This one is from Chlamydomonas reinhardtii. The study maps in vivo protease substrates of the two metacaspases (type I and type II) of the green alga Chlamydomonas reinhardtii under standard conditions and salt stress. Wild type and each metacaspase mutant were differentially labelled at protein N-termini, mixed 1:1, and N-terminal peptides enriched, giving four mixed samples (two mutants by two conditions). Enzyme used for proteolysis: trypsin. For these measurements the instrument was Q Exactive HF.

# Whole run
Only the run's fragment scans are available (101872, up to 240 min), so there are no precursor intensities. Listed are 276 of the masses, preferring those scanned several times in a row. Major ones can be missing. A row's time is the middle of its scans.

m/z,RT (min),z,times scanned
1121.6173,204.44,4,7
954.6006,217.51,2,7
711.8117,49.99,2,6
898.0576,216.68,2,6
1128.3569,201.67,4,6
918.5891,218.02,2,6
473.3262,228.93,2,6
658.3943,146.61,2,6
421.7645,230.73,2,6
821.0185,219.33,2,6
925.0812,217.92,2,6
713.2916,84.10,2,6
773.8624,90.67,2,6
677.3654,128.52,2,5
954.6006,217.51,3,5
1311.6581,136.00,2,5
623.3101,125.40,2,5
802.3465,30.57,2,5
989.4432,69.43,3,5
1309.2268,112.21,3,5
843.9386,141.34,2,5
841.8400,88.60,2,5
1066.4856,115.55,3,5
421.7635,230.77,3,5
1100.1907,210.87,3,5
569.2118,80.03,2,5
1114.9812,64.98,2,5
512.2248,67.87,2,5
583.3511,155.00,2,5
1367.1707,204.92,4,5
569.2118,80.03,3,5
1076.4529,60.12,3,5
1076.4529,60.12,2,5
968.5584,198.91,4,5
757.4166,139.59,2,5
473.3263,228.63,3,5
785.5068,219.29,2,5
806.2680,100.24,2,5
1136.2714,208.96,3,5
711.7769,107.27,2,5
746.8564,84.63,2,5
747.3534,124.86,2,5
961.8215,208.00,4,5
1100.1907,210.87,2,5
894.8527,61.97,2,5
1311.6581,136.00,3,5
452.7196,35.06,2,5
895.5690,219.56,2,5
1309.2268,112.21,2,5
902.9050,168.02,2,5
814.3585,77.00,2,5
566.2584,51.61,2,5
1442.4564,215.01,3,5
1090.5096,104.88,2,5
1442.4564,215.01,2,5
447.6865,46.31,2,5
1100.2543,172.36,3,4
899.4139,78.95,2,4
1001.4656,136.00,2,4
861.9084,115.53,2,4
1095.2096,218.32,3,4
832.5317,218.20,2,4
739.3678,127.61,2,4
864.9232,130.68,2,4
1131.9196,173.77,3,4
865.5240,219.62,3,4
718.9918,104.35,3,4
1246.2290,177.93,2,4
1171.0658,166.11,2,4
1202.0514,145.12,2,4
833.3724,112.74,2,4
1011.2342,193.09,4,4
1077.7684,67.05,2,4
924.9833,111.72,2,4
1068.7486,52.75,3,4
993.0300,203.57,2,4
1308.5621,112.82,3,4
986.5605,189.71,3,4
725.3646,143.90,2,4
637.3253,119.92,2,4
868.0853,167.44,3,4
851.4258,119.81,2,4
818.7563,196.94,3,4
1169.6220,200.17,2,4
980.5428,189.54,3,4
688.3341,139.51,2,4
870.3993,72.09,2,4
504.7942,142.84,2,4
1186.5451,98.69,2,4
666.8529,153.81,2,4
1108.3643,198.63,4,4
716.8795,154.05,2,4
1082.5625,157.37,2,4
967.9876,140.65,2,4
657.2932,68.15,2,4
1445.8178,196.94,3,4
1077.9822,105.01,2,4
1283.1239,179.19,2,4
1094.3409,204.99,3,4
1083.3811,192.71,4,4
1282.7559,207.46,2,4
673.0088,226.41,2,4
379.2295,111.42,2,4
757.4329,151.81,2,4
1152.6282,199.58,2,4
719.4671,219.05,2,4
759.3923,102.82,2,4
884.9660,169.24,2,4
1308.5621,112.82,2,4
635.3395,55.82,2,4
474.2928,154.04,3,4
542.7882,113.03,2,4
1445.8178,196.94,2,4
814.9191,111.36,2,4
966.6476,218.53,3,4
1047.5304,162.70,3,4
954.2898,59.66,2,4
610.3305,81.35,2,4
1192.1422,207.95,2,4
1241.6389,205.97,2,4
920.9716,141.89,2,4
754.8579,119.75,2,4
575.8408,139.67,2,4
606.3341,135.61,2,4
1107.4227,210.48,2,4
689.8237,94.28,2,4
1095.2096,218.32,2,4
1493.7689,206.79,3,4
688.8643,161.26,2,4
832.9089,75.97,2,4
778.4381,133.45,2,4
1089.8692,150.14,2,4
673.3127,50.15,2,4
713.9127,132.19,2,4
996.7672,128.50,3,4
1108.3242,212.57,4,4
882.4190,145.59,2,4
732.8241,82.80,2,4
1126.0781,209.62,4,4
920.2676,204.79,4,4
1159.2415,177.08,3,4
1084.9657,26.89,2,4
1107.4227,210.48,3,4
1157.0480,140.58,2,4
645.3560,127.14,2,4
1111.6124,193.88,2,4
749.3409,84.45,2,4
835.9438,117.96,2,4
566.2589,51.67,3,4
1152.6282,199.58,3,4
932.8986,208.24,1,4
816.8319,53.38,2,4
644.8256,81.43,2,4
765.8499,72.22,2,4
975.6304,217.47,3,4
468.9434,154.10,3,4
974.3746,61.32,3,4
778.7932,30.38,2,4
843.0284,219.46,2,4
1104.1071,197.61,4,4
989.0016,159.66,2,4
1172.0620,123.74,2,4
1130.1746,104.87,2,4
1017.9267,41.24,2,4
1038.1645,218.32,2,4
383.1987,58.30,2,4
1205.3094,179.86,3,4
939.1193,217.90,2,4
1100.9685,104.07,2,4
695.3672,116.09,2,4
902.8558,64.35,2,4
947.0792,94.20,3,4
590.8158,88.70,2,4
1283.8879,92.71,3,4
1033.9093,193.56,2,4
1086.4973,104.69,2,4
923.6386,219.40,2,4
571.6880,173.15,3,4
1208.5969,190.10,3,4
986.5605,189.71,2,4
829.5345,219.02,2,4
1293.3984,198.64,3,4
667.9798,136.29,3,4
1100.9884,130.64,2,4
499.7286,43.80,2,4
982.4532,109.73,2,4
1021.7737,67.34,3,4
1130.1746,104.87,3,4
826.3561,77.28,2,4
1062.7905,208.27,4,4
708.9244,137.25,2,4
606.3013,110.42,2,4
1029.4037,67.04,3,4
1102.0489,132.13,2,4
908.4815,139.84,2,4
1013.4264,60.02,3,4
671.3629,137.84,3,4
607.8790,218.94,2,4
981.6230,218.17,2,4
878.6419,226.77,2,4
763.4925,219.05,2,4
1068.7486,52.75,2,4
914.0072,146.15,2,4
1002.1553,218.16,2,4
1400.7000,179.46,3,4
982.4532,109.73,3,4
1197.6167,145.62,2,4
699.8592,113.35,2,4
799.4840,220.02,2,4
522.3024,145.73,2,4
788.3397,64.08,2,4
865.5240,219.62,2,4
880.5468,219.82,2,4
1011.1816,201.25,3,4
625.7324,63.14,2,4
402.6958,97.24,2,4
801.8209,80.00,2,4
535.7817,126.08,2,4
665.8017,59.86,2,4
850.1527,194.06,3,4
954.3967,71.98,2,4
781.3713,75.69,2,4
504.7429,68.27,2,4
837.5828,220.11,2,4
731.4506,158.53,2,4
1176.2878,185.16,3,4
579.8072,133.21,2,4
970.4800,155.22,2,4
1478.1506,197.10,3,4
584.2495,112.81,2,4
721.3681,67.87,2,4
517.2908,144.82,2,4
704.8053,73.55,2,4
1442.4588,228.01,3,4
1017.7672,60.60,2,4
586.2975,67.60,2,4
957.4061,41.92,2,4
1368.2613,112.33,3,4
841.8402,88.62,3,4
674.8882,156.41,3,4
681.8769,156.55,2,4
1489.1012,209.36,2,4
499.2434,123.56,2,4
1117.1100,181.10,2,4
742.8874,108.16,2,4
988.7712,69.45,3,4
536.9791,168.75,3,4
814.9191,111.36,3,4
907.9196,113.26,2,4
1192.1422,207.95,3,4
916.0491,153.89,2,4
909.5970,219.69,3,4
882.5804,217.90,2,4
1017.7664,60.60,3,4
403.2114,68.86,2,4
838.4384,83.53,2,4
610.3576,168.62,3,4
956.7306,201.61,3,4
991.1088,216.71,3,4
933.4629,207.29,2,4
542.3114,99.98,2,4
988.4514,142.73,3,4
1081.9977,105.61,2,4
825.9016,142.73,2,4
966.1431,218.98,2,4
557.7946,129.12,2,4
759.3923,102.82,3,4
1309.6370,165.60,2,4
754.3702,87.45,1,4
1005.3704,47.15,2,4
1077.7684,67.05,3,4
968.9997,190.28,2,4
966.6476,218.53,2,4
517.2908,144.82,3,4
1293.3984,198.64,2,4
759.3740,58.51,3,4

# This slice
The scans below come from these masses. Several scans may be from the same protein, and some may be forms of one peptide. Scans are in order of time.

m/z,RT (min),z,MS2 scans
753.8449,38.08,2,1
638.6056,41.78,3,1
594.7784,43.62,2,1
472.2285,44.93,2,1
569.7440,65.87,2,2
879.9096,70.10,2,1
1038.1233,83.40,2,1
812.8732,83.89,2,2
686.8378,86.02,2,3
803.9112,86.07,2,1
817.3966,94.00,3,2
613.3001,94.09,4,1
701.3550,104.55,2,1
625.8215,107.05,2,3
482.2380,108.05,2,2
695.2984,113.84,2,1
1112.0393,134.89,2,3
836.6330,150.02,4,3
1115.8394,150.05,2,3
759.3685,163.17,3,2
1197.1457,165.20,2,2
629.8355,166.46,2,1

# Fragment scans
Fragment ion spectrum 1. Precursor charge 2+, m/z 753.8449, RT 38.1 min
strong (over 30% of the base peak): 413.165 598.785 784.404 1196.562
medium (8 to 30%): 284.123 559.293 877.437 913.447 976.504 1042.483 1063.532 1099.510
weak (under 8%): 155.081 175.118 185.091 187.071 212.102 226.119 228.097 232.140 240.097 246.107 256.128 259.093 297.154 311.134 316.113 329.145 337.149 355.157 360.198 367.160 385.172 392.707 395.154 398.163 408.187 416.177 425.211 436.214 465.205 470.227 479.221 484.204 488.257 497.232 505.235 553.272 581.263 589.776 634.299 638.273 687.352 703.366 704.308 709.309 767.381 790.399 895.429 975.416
Peptide matches:
1. (pyro)-QGAAPGEEPQAQQGR	highly likely
Fragment assignments:
- 155.081: int. PG
- 175.118: y1
- 187.071: int. GE
- 212.102: a3
- 226.119: int. PQ
- 232.140: y2
- 240.097: b3
- 259.093: int. EE
- 284.123: int. PGE
- 297.154: int. PQA
- 311.134: b4
- 316.113: int. GEE
- 337.149: int. EPQ-H2O
- 355.157: int. EPQ
- 360.198: y3
- 392.707: y7 2+
- 408.187: b5
- 413.165: int. PGEE
- 425.211: int. PQAQ
- 465.205: b6
- 484.204: int. EEPQ
- 488.257: y4
- 553.272: int. PQAQQ
- 559.293: y5
- 589.776: y11-H2O 2+
- 598.785: y11 2+
- 634.299: y12 2+
- 638.273: int. PGEEPQ
- 687.352: y6
- 767.381: y7-NH3
- 784.404: y7
- 895.429: y8-H2O
- 913.447: y8
- 1042.483: y9
- 1099.510: y10
- 1196.562: y11

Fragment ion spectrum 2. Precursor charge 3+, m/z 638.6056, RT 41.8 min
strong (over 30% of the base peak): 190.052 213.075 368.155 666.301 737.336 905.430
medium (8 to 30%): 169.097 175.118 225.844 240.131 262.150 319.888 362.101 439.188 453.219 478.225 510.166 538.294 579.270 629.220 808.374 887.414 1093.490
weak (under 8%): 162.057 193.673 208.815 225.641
Peptide matches:
1. (ac)-M(ox)DGPSTSSSTPAASTSESR	almost certain
Fragment assignments:
- 162.057: a1
- 169.097: int. PA
- 175.118: y1
- 190.052: b1
- 240.131: int. PAA
- 262.150: y2
- 362.101: b3
- 453.219: y9 2+
- 478.225: y4
- 579.270: y5
- 629.220: b6-H2O
- 666.301: y6
- 737.336: y7
- 808.374: y8
- 887.414: y9-H2O
- 905.430: y9

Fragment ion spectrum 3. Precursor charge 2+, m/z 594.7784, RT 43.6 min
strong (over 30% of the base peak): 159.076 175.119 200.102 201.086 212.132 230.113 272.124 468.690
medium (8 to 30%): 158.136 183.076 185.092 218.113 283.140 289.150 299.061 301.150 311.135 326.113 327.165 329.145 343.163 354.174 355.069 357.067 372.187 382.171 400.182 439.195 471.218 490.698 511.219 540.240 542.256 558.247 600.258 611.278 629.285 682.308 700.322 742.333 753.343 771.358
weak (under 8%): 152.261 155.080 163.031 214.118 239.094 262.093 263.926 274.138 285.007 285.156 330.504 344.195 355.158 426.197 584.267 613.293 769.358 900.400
Peptide matches:
1. SAAAAEGAAAEAQA	almost certain
Fragment assignments:
- 159.076: b2
- 200.102: y2-H2O
- 201.086: y2-NH3
- 214.118: int. AAA
- 218.113: y2
- 230.113: b3
- 272.124: y3-NH3
- 283.140: b4-H2O
- 285.156: int. AAAA
- 289.150: y3
- 301.150: b4
- 311.135: int. EAQ-H2O
- 329.145: int. EAQ
- 354.174: b5-H2O
- 372.187: b5
- 400.182: y4-H2O
- 471.218: y5-H2O
- 540.240: b7-H2O
- 542.256: y6-H2O
- 558.247: b7
- 611.278: b8-H2O
- 613.293: y7-H2O
- 629.285: b8
- 682.308: b9-H2O
- 700.322: b9
- 753.343: b10-H2O
- 771.358: b10
- 900.400: b11

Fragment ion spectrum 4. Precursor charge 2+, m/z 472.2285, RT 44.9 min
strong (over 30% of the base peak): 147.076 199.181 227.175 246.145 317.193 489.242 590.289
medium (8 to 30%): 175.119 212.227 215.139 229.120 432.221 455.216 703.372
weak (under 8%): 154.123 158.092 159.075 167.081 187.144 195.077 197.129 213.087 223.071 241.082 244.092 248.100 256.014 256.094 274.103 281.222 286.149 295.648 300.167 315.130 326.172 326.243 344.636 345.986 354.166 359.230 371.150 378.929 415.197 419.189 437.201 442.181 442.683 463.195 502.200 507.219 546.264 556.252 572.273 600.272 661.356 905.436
Peptide matches:
1. (pyro)-QEITGDAAR	almost certain
Fragment assignments:
- 158.092: y1-NH3
- 159.075: int. TG
- 175.119: y1
- 187.144: int. IT-CO
- 197.129: int. IT-H2O
- 213.087: a2
- 215.139: int. IT
- 223.071: b2-H2O
- 241.082: b2
- 244.092: int. GDA
- 256.094: int. TGD-H2O
- 274.103: int. TGD
- 295.648: y6 2+
- 300.167: y3-NH3
- 315.130: int. GDAA
- 317.193: y3
- 326.172: a3
- 354.166: b3
- 415.197: y4-NH3
- 432.221: y4
- 437.201: b4-H2O
- 455.216: b4
- 489.242: y5
- 572.273: y6-H2O
- 590.289: y6
- 703.372: y7

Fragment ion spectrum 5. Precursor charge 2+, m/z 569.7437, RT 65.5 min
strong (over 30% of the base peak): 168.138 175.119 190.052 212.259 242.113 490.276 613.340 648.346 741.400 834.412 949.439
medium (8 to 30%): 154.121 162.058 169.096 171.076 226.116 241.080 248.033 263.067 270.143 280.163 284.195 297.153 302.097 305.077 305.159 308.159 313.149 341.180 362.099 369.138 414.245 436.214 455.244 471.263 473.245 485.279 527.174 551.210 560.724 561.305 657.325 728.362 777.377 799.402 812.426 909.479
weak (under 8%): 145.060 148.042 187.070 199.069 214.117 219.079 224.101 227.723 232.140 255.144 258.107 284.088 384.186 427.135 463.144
Peptide matches:
1. (ac)-M(ox)DGESAPAFR	almost certain
Fragment assignments:
- 162.058: a1
- 169.096: int. AP
- 175.119: y1
- 187.070: int. GE
- 190.052: b1
- 241.080: b2-CH4SO
- 284.088: int. DGE-H2O
- 302.097: int. DGE
- 305.077: b2
- 305.159: y2-NH3
- 362.099: b3
- 473.245: y4-NH3
- 490.276: y4
- 561.305: y5
- 648.346: y6
- 777.377: y7
- 834.412: y8
- 949.439: y9

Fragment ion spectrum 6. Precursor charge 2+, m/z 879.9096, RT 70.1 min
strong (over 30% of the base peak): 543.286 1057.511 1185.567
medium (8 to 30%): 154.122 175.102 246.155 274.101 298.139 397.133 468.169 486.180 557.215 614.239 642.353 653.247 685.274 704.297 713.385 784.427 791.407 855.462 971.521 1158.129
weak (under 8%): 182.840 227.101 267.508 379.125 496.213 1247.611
Peptide matches:
1. QESSAAGASDAAAVPAEAR	highly likely
Fragment assignments:
- 246.155: y2
- 274.101: int. ASD
- 298.139: int. PAE
- 486.180: b5-NH3
- 543.286: y5
- 557.215: b6-NH3
- 614.239: b7-NH3
- 642.353: y6
- 685.274: b8-NH3
- 713.385: y7
- 784.427: y8
- 855.462: y9
- 1057.511: y11

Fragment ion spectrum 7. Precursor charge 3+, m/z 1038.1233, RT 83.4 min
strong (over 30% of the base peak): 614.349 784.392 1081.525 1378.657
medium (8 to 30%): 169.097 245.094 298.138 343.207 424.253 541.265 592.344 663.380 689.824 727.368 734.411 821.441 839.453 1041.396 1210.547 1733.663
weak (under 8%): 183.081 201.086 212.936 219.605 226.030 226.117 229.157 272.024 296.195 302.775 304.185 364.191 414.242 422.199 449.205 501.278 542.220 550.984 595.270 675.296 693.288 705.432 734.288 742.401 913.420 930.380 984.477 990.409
Peptide matches:
1. FEATPM(ox)PAEGAEGEDGQPAEPAEGPESAPAR with an M+1 precursor	highly likely
Fragment assignments:
- 169.097: int. PA
- 201.086: int. EA
- 226.117: int. QP
- 245.094: int. PM(ox)
- 298.138: int. PAE
- 343.207: y3
- 364.191: y7 2+
- 414.242: y4
- 449.205: b4
- 501.278: y5
- 541.265: y11 2+
- 595.270: int. PAEPAE
- 689.824: y14 2+
- 693.288: b6
- 727.368: y7
- 784.392: y8
- 913.420: y9
- 984.477: y10
- 990.409: b9
- 1081.525: y11
- 1210.547: y12
- 1378.657: y14
- 1733.663: b17

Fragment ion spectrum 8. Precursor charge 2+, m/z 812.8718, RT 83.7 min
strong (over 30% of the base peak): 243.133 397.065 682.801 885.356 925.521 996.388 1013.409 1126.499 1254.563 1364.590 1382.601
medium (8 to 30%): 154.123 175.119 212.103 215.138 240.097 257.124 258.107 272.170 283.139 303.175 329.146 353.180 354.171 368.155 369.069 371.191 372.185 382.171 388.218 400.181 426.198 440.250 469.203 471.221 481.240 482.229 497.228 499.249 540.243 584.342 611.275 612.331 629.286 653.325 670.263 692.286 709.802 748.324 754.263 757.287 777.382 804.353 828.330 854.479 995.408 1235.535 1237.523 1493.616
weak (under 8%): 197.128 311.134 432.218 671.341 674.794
Peptide matches:
1. LEQQLQGASGSGGEEL with a sodium ion in place of a proton (+21.982 Da); the site is not settled	highly likely
Fragment assignments:
- 215.138: a2
- 240.097: int. EQ-H2O
- 243.133: b2
- 257.124: int. QQ
- 258.107: int. EQ
- 353.180: b3-H2O
- 371.191: b3
- 481.240: b4-H2O
- 499.249: b4
- 584.342: a5
- 612.331: b5
- 670.263: y7
- 757.287: y8
- 804.353: prec-NH3 2+
- 828.330: y9
- 885.356: y10
- 995.408: y11-H2O
- 996.388: y11-NH3
- 1013.409: y11
- 1126.499: y12
- 1237.523: y13-NH3
- 1364.590: b14
- 1382.601: y14

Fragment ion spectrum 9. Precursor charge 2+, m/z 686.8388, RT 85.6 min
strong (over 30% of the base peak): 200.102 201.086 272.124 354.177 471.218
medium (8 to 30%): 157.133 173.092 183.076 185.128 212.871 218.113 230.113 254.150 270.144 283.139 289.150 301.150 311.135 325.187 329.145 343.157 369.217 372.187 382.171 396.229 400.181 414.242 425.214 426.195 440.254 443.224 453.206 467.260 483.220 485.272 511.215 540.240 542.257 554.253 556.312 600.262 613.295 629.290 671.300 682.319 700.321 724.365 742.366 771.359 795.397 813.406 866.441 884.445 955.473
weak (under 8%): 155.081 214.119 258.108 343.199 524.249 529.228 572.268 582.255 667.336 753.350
Compared with scan 3, this peptide measures about 184.12 Da heavier. The peaks in common include scan 3's y2 and y3. Shifted by that mass: that scan's b2 to 343.199 (b4 here), b3 to 414.242 (b5 here), b4 to 485.272 (b6 here), b5 to 556.312 (b7 here), b7 to 742.366 (b9 here).
Peptide matches:
1. ALSAAAAEGAAAEAQA	almost certain
Fragment assignments:
- 157.133: a2
- 185.128: b2
- 200.102: y2-H2O
- 201.086: y2-NH3
- 214.119: int. AAA
- 218.113: y2
- 230.113: int. SAA
- 254.150: b3-H2O
- 258.108: int. AEG
- 272.124: y3-NH3
- 289.150: y3
- 301.150: int. SAAA
- 311.135: int. EAQ-H2O
- 325.187: b4-H2O
- 329.145: int. EAQ
- 343.199: b4
- 396.229: b5-H2O
- 400.181: y4-H2O
- 414.242: b5
- 467.260: b6-H2O
- 471.218: y5-H2O
- 485.272: b6
- 542.257: y6-H2O
- 556.312: b7
- 613.295: y7-H2O
- 667.336: b8-H2O
- 671.300: y8-NH3
- 724.365: b9-H2O
- 742.366: b9
- 795.397: b10-H2O
- 813.406: b10
- 866.441: b11-H2O
- 884.445: b11
- 955.473: b12

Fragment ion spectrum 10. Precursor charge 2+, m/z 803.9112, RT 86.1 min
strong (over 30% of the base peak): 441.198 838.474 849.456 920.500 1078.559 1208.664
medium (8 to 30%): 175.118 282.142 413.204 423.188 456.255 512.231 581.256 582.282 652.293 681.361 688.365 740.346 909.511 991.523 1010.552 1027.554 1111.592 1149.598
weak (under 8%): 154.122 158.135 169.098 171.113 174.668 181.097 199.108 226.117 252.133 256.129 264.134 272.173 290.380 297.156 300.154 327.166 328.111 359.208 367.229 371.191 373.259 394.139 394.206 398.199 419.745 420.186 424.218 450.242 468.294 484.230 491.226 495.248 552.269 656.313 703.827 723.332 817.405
Peptide matches:
1. QESLASAAPAGPAPPSR	almost certain
Fragment assignments:
- 169.098: int. AP
- 175.118: y1
- 226.117: int. PAG
- 264.134: int. PPS-H2O
- 282.142: int. PPS
- 297.156: int. APAG
- 327.166: int. SAAP
- 328.111: b3-NH3
- 359.208: y3
- 394.206: int. PAGPA
- 441.198: b4-NH3
- 456.255: y4
- 512.231: b5-NH3
- 681.361: y7
- 740.346: b8-H2O
- 849.456: y9
- 920.500: y10
- 991.523: y11
- 1078.559: y12
- 1149.598: y13

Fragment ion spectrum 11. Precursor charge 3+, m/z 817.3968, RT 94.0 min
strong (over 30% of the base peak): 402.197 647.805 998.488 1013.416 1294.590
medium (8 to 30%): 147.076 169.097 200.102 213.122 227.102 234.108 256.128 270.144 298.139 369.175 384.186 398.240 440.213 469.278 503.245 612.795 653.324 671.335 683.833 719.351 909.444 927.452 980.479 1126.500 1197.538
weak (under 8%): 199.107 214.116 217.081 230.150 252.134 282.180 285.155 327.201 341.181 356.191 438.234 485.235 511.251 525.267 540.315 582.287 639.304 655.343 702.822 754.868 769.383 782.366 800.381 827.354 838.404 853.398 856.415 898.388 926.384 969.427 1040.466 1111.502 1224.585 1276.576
Peptide matches:
1. LAAAAAADGGSAAPEAAAAAAEPATPASQ	almost certain
Fragment assignments:
- 147.076: y1
- 214.116: int. AAA
- 217.081: y2-NH3
- 234.108: y2
- 252.134: int. PAT-H2O
- 256.128: int. PAS
- 270.144: int. PAT
- 285.155: int. AAAA
- 298.139: int. APE
- 327.201: b4
- 341.181: int. ATPA
- 369.175: int. AAPE
- 384.186: y4-H2O
- 398.240: b5
- 402.197: y4
- 438.234: int. PATPA
- 440.213: int. PEAAA
- 469.278: b6
- 485.235: y5-H2O
- 503.245: y5
- 511.251: int. PEAAAA
- 525.267: int. PATPAS
- 540.315: b7
- 653.324: y7-H2O
- 655.343: b8
- 671.335: y7
- 769.383: b10
- 782.366: y8-H2O
- 800.381: y8
- 838.404: b11-H2O
- 853.398: y9-H2O
- 856.415: b11
- 909.444: b12-H2O
- 927.452: b12
- 980.479: b13-H2O
- 998.488: b13
- 1224.585: b15

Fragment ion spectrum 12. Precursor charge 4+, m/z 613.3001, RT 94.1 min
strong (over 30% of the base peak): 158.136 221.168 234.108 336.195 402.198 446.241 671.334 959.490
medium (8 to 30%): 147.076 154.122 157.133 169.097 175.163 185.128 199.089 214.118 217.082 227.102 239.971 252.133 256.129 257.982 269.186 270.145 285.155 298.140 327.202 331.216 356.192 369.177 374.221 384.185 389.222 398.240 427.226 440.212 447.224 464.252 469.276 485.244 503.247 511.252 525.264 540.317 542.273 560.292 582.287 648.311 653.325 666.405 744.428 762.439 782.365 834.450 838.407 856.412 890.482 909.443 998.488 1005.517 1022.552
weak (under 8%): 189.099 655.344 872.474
Same neutral mass as scan 11, in a different charge state and at about the same time. The peaks in common include scan 11's b8, b11, b13, y1, y2, y4, y5 and y7.
Peptide matches:
1. LAAAAAADGGSAAPEAAAAAAEPATPASQ	highly likely
Fragment assignments:
- 147.076: y1
- 157.133: a2
- 185.128: b2
- 214.118: int. AAA
- 217.082: y2-NH3
- 234.108: y2
- 252.133: int. PAT-H2O
- 256.129: int. PAS
- 270.145: int. PAT
- 285.155: int. AAAA
- 298.140: int. APE
- 327.202: b4
- 369.177: int. AAPE
- 384.185: y4-H2O
- 398.240: b5
- 402.198: y4
- 440.212: int. PEAAA
- 469.276: b6
- 503.247: y5
- 511.252: int. PEAAAA
- 525.264: int. PATPAS
- 540.317: b7
- 653.325: y7-H2O
- 655.344: b8
- 671.334: y7
- 782.365: y8-H2O
- 838.407: b11-H2O
- 856.412: b11
- 909.443: b12-H2O
- 998.488: b13

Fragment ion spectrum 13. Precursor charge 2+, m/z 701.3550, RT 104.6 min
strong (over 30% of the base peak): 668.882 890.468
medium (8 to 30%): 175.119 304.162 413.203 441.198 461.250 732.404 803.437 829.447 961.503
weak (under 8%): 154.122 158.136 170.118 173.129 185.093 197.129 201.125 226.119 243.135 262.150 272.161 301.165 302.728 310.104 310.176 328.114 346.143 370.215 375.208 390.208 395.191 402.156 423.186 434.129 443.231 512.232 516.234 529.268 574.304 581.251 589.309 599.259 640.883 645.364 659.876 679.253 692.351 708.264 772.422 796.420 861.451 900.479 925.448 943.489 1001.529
Peptide matches:
1. (pyro)-QESLASASALAGASR	almost certain
Fragment assignments:
- 173.129: int. SL-CO
- 175.119: y1
- 201.125: int. SL
- 262.150: y2
- 272.161: int. SLA
- 310.104: b3-H2O
- 328.114: b3
- 390.208: y4
- 413.203: a4
- 423.186: b4-H2O
- 441.198: b4
- 443.231: y5-H2O
- 461.250: y5
- 512.232: b5
- 581.251: b6-H2O
- 599.259: b6
- 645.364: y7
- 692.351: prec-H2O 2+
- 732.404: y8
- 803.437: y9
- 890.468: y10
- 943.489: y11-H2O
- 961.503: y11

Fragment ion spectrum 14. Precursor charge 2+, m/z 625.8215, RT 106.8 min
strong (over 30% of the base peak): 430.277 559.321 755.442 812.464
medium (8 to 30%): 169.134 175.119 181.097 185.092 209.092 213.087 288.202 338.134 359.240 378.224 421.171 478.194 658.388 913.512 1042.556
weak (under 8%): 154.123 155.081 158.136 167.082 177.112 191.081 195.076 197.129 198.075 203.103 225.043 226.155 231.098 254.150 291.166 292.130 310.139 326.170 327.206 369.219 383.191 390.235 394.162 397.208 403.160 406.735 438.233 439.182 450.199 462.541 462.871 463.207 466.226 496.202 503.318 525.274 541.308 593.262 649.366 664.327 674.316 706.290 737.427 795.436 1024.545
Peptide matches:
1. (pyro)-QPETGPVEAALR	almost certain
Fragment assignments:
- 155.081: int. GP
- 169.134: int. PV-CO
- 175.119: y1
- 181.097: a2
- 191.081: b2-H2O
- 197.129: int. PV
- 203.103: int. ET-CO
- 209.092: b2
- 213.087: int. ET-H2O
- 231.098: int. ET
- 254.150: int. GPV
- 288.202: y2
- 310.139: a3
- 326.170: int. PVE
- 338.134: b3
- 359.240: y3
- 369.219: y7-H2O 2+
- 378.224: y7 2+
- 383.191: int. GPVE
- 397.208: int. PVEA
- 406.735: y8 2+
- 421.171: b4-H2O
- 430.277: y4
- 439.182: b4
- 478.194: b5-H2O
- 496.202: b5
- 541.308: y5-H2O
- 559.321: y5
- 593.262: b6
- 658.388: y6
- 674.316: b7-H2O
- 737.427: y7-H2O
- 755.442: y7
- 795.436: y8-NH3
- 812.464: y8
- 913.512: y9
- 1024.545: y10-H2O
- 1042.556: y10

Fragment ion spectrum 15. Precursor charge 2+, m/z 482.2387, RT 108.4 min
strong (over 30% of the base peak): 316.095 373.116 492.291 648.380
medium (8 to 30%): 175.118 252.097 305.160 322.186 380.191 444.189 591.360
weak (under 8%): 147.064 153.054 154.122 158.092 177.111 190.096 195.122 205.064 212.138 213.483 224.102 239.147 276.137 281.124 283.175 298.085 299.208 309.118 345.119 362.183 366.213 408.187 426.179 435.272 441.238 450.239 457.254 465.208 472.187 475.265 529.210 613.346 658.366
Peptide matches:
1. (pyro)-QGM(ox)GVGLFR	almost certain
Fragment assignments:
- 158.092: y1-NH3
- 175.118: y1
- 205.064: int. GM(ox)
- 252.097: b3-CH4SO
- 298.085: b3-H2O
- 305.160: y2-NH3
- 309.118: b4-CH4SO
- 316.095: b3
- 322.186: y2
- 345.119: a4
- 373.116: b4
- 408.187: b5-CH4SO
- 435.272: y3
- 444.189: a5
- 450.239: prec-CH4SO 2+
- 465.208: b6-CH4SO
- 472.187: b5
- 475.265: y4-NH3
- 492.291: y4
- 529.210: b6
- 591.360: y5
- 648.380: y6

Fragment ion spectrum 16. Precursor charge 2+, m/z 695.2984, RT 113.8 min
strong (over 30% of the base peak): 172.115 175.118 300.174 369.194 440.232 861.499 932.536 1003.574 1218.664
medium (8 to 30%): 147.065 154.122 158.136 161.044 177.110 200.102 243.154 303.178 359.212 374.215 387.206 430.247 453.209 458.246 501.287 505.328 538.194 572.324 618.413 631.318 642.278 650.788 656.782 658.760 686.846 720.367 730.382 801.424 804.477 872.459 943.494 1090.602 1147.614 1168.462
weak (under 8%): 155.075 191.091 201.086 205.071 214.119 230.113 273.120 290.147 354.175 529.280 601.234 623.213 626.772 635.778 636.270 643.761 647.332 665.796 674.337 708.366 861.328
Peptide matches: no reliable match

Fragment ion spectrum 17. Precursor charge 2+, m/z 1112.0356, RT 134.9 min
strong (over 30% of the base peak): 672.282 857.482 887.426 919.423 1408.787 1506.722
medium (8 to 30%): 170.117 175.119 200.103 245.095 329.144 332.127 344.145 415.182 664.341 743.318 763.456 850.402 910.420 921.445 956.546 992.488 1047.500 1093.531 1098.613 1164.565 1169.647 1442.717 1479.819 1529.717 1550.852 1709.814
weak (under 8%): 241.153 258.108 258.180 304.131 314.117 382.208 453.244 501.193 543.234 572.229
Peptide matches: no peptide assigned

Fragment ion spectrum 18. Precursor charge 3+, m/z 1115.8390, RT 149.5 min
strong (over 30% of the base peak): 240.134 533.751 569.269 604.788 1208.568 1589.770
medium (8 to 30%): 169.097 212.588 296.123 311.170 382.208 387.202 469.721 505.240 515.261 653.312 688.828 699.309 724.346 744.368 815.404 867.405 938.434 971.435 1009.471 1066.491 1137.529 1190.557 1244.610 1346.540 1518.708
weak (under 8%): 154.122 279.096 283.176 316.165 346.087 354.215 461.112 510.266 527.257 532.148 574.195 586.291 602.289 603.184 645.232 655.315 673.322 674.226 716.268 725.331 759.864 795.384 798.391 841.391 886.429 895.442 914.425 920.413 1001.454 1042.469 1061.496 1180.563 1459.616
Peptide matches:
1. FPDGPGGAPAAAGAAPAAAAPAFAQSAAAADDDDLYN with an M+2 precursor	more likely than not
2. FPDGPGGAPAAAGAAPAAAAPAFAQ(deam)SAAAADDDDLYN with an M+1 precursor	less likely
A deamidated peptide is hard to tell from a heavier isotope of the unmodified one.
Fragment assignments (best match):
- 240.134: int. APA
- 279.096: y2-NH3
- 296.123: y2
- 311.170: int. APAA
- 316.165: int. PAF
- 346.087: int. DDD
- 382.208: int. PAAAA
- 387.202: int. APAF
- 461.112: int. DDDD
- 515.261: int. PAFAQ
- 602.289: int. PAFAQS
- 699.309: b8
- 867.405: b10
- 938.434: b11
- 1009.471: b12
- 1066.491: b13
- 1137.529: b14
- 1180.563: a15
- 1190.557: b15-H2O
- 1208.568: b15
- 1589.770: b20

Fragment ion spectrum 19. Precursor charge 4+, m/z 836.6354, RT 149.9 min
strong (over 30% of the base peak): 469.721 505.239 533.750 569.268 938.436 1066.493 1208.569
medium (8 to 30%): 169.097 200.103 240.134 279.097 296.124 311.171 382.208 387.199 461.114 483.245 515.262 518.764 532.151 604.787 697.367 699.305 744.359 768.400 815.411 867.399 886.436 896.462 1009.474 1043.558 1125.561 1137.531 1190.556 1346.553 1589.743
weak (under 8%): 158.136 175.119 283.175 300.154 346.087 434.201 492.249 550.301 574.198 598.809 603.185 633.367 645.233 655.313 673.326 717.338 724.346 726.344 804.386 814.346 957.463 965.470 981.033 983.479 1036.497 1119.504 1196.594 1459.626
Peptide matches:
1. FPDGPGGAPAAAGAAPAAAAPAFAQSAAAADDDDLYN	highly likely
Fragment assignments:
- 200.103: int. AAG
- 240.134: int. APA
- 279.097: y2-NH3
- 296.124: y2
- 311.171: int. APAA
- 346.087: int. DDD
- 382.208: int. PAAAA
- 434.201: int. FAQS
- 461.114: int. DDDD
- 515.262: int. PAFAQ
- 699.305: b8
- 867.399: b10
- 938.436: b11
- 1009.474: b12
- 1066.493: b13
- 1137.531: b14
- 1190.556: b15-H2O
- 1208.569: b15

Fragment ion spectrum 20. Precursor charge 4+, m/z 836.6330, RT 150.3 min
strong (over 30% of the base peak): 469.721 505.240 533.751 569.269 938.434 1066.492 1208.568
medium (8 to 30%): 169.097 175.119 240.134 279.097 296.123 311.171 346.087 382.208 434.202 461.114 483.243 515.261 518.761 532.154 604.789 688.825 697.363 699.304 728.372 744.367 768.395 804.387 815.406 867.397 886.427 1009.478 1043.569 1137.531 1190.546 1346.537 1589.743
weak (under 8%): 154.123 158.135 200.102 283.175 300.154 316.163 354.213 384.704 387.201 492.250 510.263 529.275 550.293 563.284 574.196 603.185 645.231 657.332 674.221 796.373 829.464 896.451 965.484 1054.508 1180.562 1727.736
The same precursor as scan 19 and at about the same time. Shared peaks include that scan's b8, b10, b11, b12, b13, b14, b15 and y2.
Peptide matches:
1. FPDGPGGAPAAAGAAPAAAAPAFAQSAAAADDDDLYN	highly likely
Fragment assignments:
- 200.102: int. AAG
- 240.134: int. APA
- 279.097: y2-NH3
- 296.123: y2
- 311.171: int. APAA
- 316.163: int. PAF
- 346.087: int. DDD
- 382.208: int. PAAAA
- 387.201: int. APAF
- 434.202: int. FAQS
- 461.114: int. DDDD
- 515.261: int. PAFAQ
- 699.304: b8
- 867.397: b10
- 938.434: b11
- 1009.478: b12
- 1066.492: b13
- 1137.531: b14
- 1190.546: b15-H2O
- 1208.568: b15

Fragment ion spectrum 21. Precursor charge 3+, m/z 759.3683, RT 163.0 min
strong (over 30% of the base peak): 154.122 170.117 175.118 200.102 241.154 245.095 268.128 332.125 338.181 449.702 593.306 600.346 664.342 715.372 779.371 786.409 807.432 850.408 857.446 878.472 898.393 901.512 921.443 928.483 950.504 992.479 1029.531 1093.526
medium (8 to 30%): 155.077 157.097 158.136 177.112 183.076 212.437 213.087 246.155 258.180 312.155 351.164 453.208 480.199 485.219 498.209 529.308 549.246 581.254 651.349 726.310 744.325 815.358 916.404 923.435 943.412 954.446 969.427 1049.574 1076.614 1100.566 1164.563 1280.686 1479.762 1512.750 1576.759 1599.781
Peptide matches:
1. RVAQPMSPSSAATAAADASM(ox)LAR	highly likely
Fragment assignments:
- 175.118: y1
- 246.155: y2
- 529.308: y5-CH4SO
- 593.306: y5
- 600.346: y6-CH4SO
- 664.342: y6
- 715.372: y7-CH4SO
- 779.371: y7
- 786.409: y8-CH4SO
- 850.408: y8
- 857.446: y9-CH4SO
- 921.443: y9
- 928.483: y10-CH4SO
- 992.479: y10
- 1029.531: y11-CH4SO
- 1093.526: y11
- 1100.566: y12-CH4SO
- 1164.563: y12

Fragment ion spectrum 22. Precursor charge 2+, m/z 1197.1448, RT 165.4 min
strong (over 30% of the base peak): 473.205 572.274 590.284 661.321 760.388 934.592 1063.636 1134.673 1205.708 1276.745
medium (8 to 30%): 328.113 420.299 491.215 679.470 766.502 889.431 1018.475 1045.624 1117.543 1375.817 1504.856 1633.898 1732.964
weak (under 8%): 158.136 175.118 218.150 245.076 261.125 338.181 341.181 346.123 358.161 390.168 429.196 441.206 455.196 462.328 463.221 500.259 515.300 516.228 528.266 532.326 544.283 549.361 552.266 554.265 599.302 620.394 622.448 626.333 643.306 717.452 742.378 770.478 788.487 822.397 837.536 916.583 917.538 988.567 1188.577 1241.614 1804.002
Peptide matches:
1. (carb)-LFNATAVEDLIVKPDPALGPGGR	less likely
Fragment assignments:
- 175.118: y1
- 245.076: int. ED
- 341.181: int. KPD
- 358.161: int. EDL
- 572.274: b5-H2O
- 590.284: b5
- 643.306: b6-H2O
- 661.321: b6
- 742.378: b7-H2O
- 760.388: b7
- 822.397: y9-NH3
- 889.431: b8
- 1117.543: b10
- 1276.745: y13
- 1504.856: y15
- 1633.898: y16
- 1732.964: y17
- 1804.002: y18

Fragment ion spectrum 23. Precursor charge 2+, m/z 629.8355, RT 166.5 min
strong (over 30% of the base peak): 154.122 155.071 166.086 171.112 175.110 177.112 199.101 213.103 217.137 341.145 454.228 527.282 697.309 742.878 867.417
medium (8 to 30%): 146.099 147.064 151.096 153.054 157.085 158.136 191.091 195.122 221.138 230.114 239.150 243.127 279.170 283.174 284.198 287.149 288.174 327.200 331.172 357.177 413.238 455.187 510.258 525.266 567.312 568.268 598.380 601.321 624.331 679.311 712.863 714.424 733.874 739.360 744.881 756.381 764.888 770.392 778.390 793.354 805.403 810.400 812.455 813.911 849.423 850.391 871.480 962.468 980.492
Peptide matches:
1. AVIENPDQLLF	almost certain
Fragment assignments:
- 166.086: y1
- 171.112: b2
- 279.170: y2
- 284.198: b3
- 341.145: int. ENP
- 357.177: int. IEN
- 413.238: b4
- 454.228: int. IENP
- 455.187: int. NPDQ
- 510.258: b5-NH3
- 527.282: b5
- 567.312: int. PDQLL
- 624.331: b6
- 739.360: b7
- 850.391: b8-NH3
- 867.417: b8
- 980.492: b9

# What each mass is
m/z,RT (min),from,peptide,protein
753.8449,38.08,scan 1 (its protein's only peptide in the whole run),(pyro)-QGAAPGEEPQAQQGR,Crooked neck protein (A0A2K3CXZ4) (rests on one peptide)
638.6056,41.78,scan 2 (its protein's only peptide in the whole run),(ac)-M(ox)DGPSTSSSTPAASTSESR,Uncharacterized protein (A0A2K3E7E4) (rests on one peptide)
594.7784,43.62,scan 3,SAAAAEGAAAEAQA,THI1
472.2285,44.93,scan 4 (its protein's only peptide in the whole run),(pyro)-QEITGDAAR,Uncharacterized protein (A0A2K3DMT2) (rests on one peptide)
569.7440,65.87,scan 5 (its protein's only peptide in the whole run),(ac)-M(ox)DGESAPAFR,protein-histidine N-methyltransferase (A0A2K3DHU7) (rests on one peptide)
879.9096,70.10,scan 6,QESSAAGASDAAAVPAEAR,Uncharacterized protein (A0A2K3CUY1)
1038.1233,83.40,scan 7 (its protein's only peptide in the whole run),FEATPM(ox)PAEGAEGEDGQPAEPAEGPESAPAR with an M+1 precursor,Crooked neck protein (A0A2K3CXZ4) (rests on one peptide)
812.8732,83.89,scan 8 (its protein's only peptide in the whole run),"LEQQLQGASGSGGEEL and a sodium ion in place of a proton (+21.982 Da), position not fixed by the fragments",SET domain-containing protein (A0A2K3DPS8) (rests on one peptide)
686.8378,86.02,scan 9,ALSAAAAEGAAAEAQA,THI1
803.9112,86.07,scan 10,QESLASAAPAGPAPPSR,Uncharacterized protein (A0A2K3CUY1)
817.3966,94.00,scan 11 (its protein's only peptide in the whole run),LAAAAAADGGSAAPEAAAAAAEPATPASQ,Aminoacyl-transfer RNA synthetases class-II family profile domain-containing protein (A0A2K3E417) (rests on one peptide)
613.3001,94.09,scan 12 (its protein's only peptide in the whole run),LAAAAAADGGSAAPEAAAAAAEPATPASQ,Aminoacyl-transfer RNA synthetases class-II family profile domain-containing protein (A0A2K3E417) (rests on one peptide)
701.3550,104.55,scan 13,(pyro)-QESLASASALAGASR,Uncharacterized protein (A0A2K3CUY1)
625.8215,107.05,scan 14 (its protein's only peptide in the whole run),(pyro)-QPETGPVEAALR,Uncharacterized protein (A0A2K3D6H0) (rests on one peptide)
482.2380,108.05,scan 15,(pyro)-QGM(ox)GVGLFR,Small ribosomal subunit protein eS19 (A8I403)
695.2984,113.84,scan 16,unassigned,-
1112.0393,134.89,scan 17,unassigned,-
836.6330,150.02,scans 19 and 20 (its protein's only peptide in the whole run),FPDGPGGAPAAAGAAPAAAAPAFAQSAAAADDDDLYN,Uncharacterized protein (A8HW56) (rests on one peptide)
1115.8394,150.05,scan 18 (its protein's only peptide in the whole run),FPDGPGGAPAAAGAAPAAAAPAFAQSAAAADDDDLYN with an M+2 precursor (uncertain),Uncharacterized protein (A8HW56) (rests on one peptide)
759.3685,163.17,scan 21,RVAQPMSPSSAATAAADASM(ox)LAR,THI1
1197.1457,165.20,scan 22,(carb)-LFNATAVEDLIVKPDPALGPGGR (only a guess),"THI1, if the peptide is right"
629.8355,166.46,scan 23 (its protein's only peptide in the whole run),AVIENPDQLLF,Dihydrolipoamide acetyltransferase component of pyruvate dehydrogenase complex (A0A2K3DW88) (rests on one peptide)

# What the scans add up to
- Scans 1 and 7: 2 peptides of Crooked neck protein (CHLRE_14g621000v5, A0A2K3CXZ4). These scans cover residues 555-585 and 696-710 of its 835 residues.
- Scans 3, 9 and 21: 3 peptides of Thiamine thiazole synthase, chloroplastic (THI1, A8J9T5). These scans cover residues 29-51 and 342-357 of its 357 residues. Scan 22 may belong here too.
- Scans 6, 10 and 13: 3 peptides of Uncharacterized protein (CHLRE_16g682850v5, A0A2K3CUY1). These scans cover residues 498-514, 561-575 and 714-732 of its 864 residues.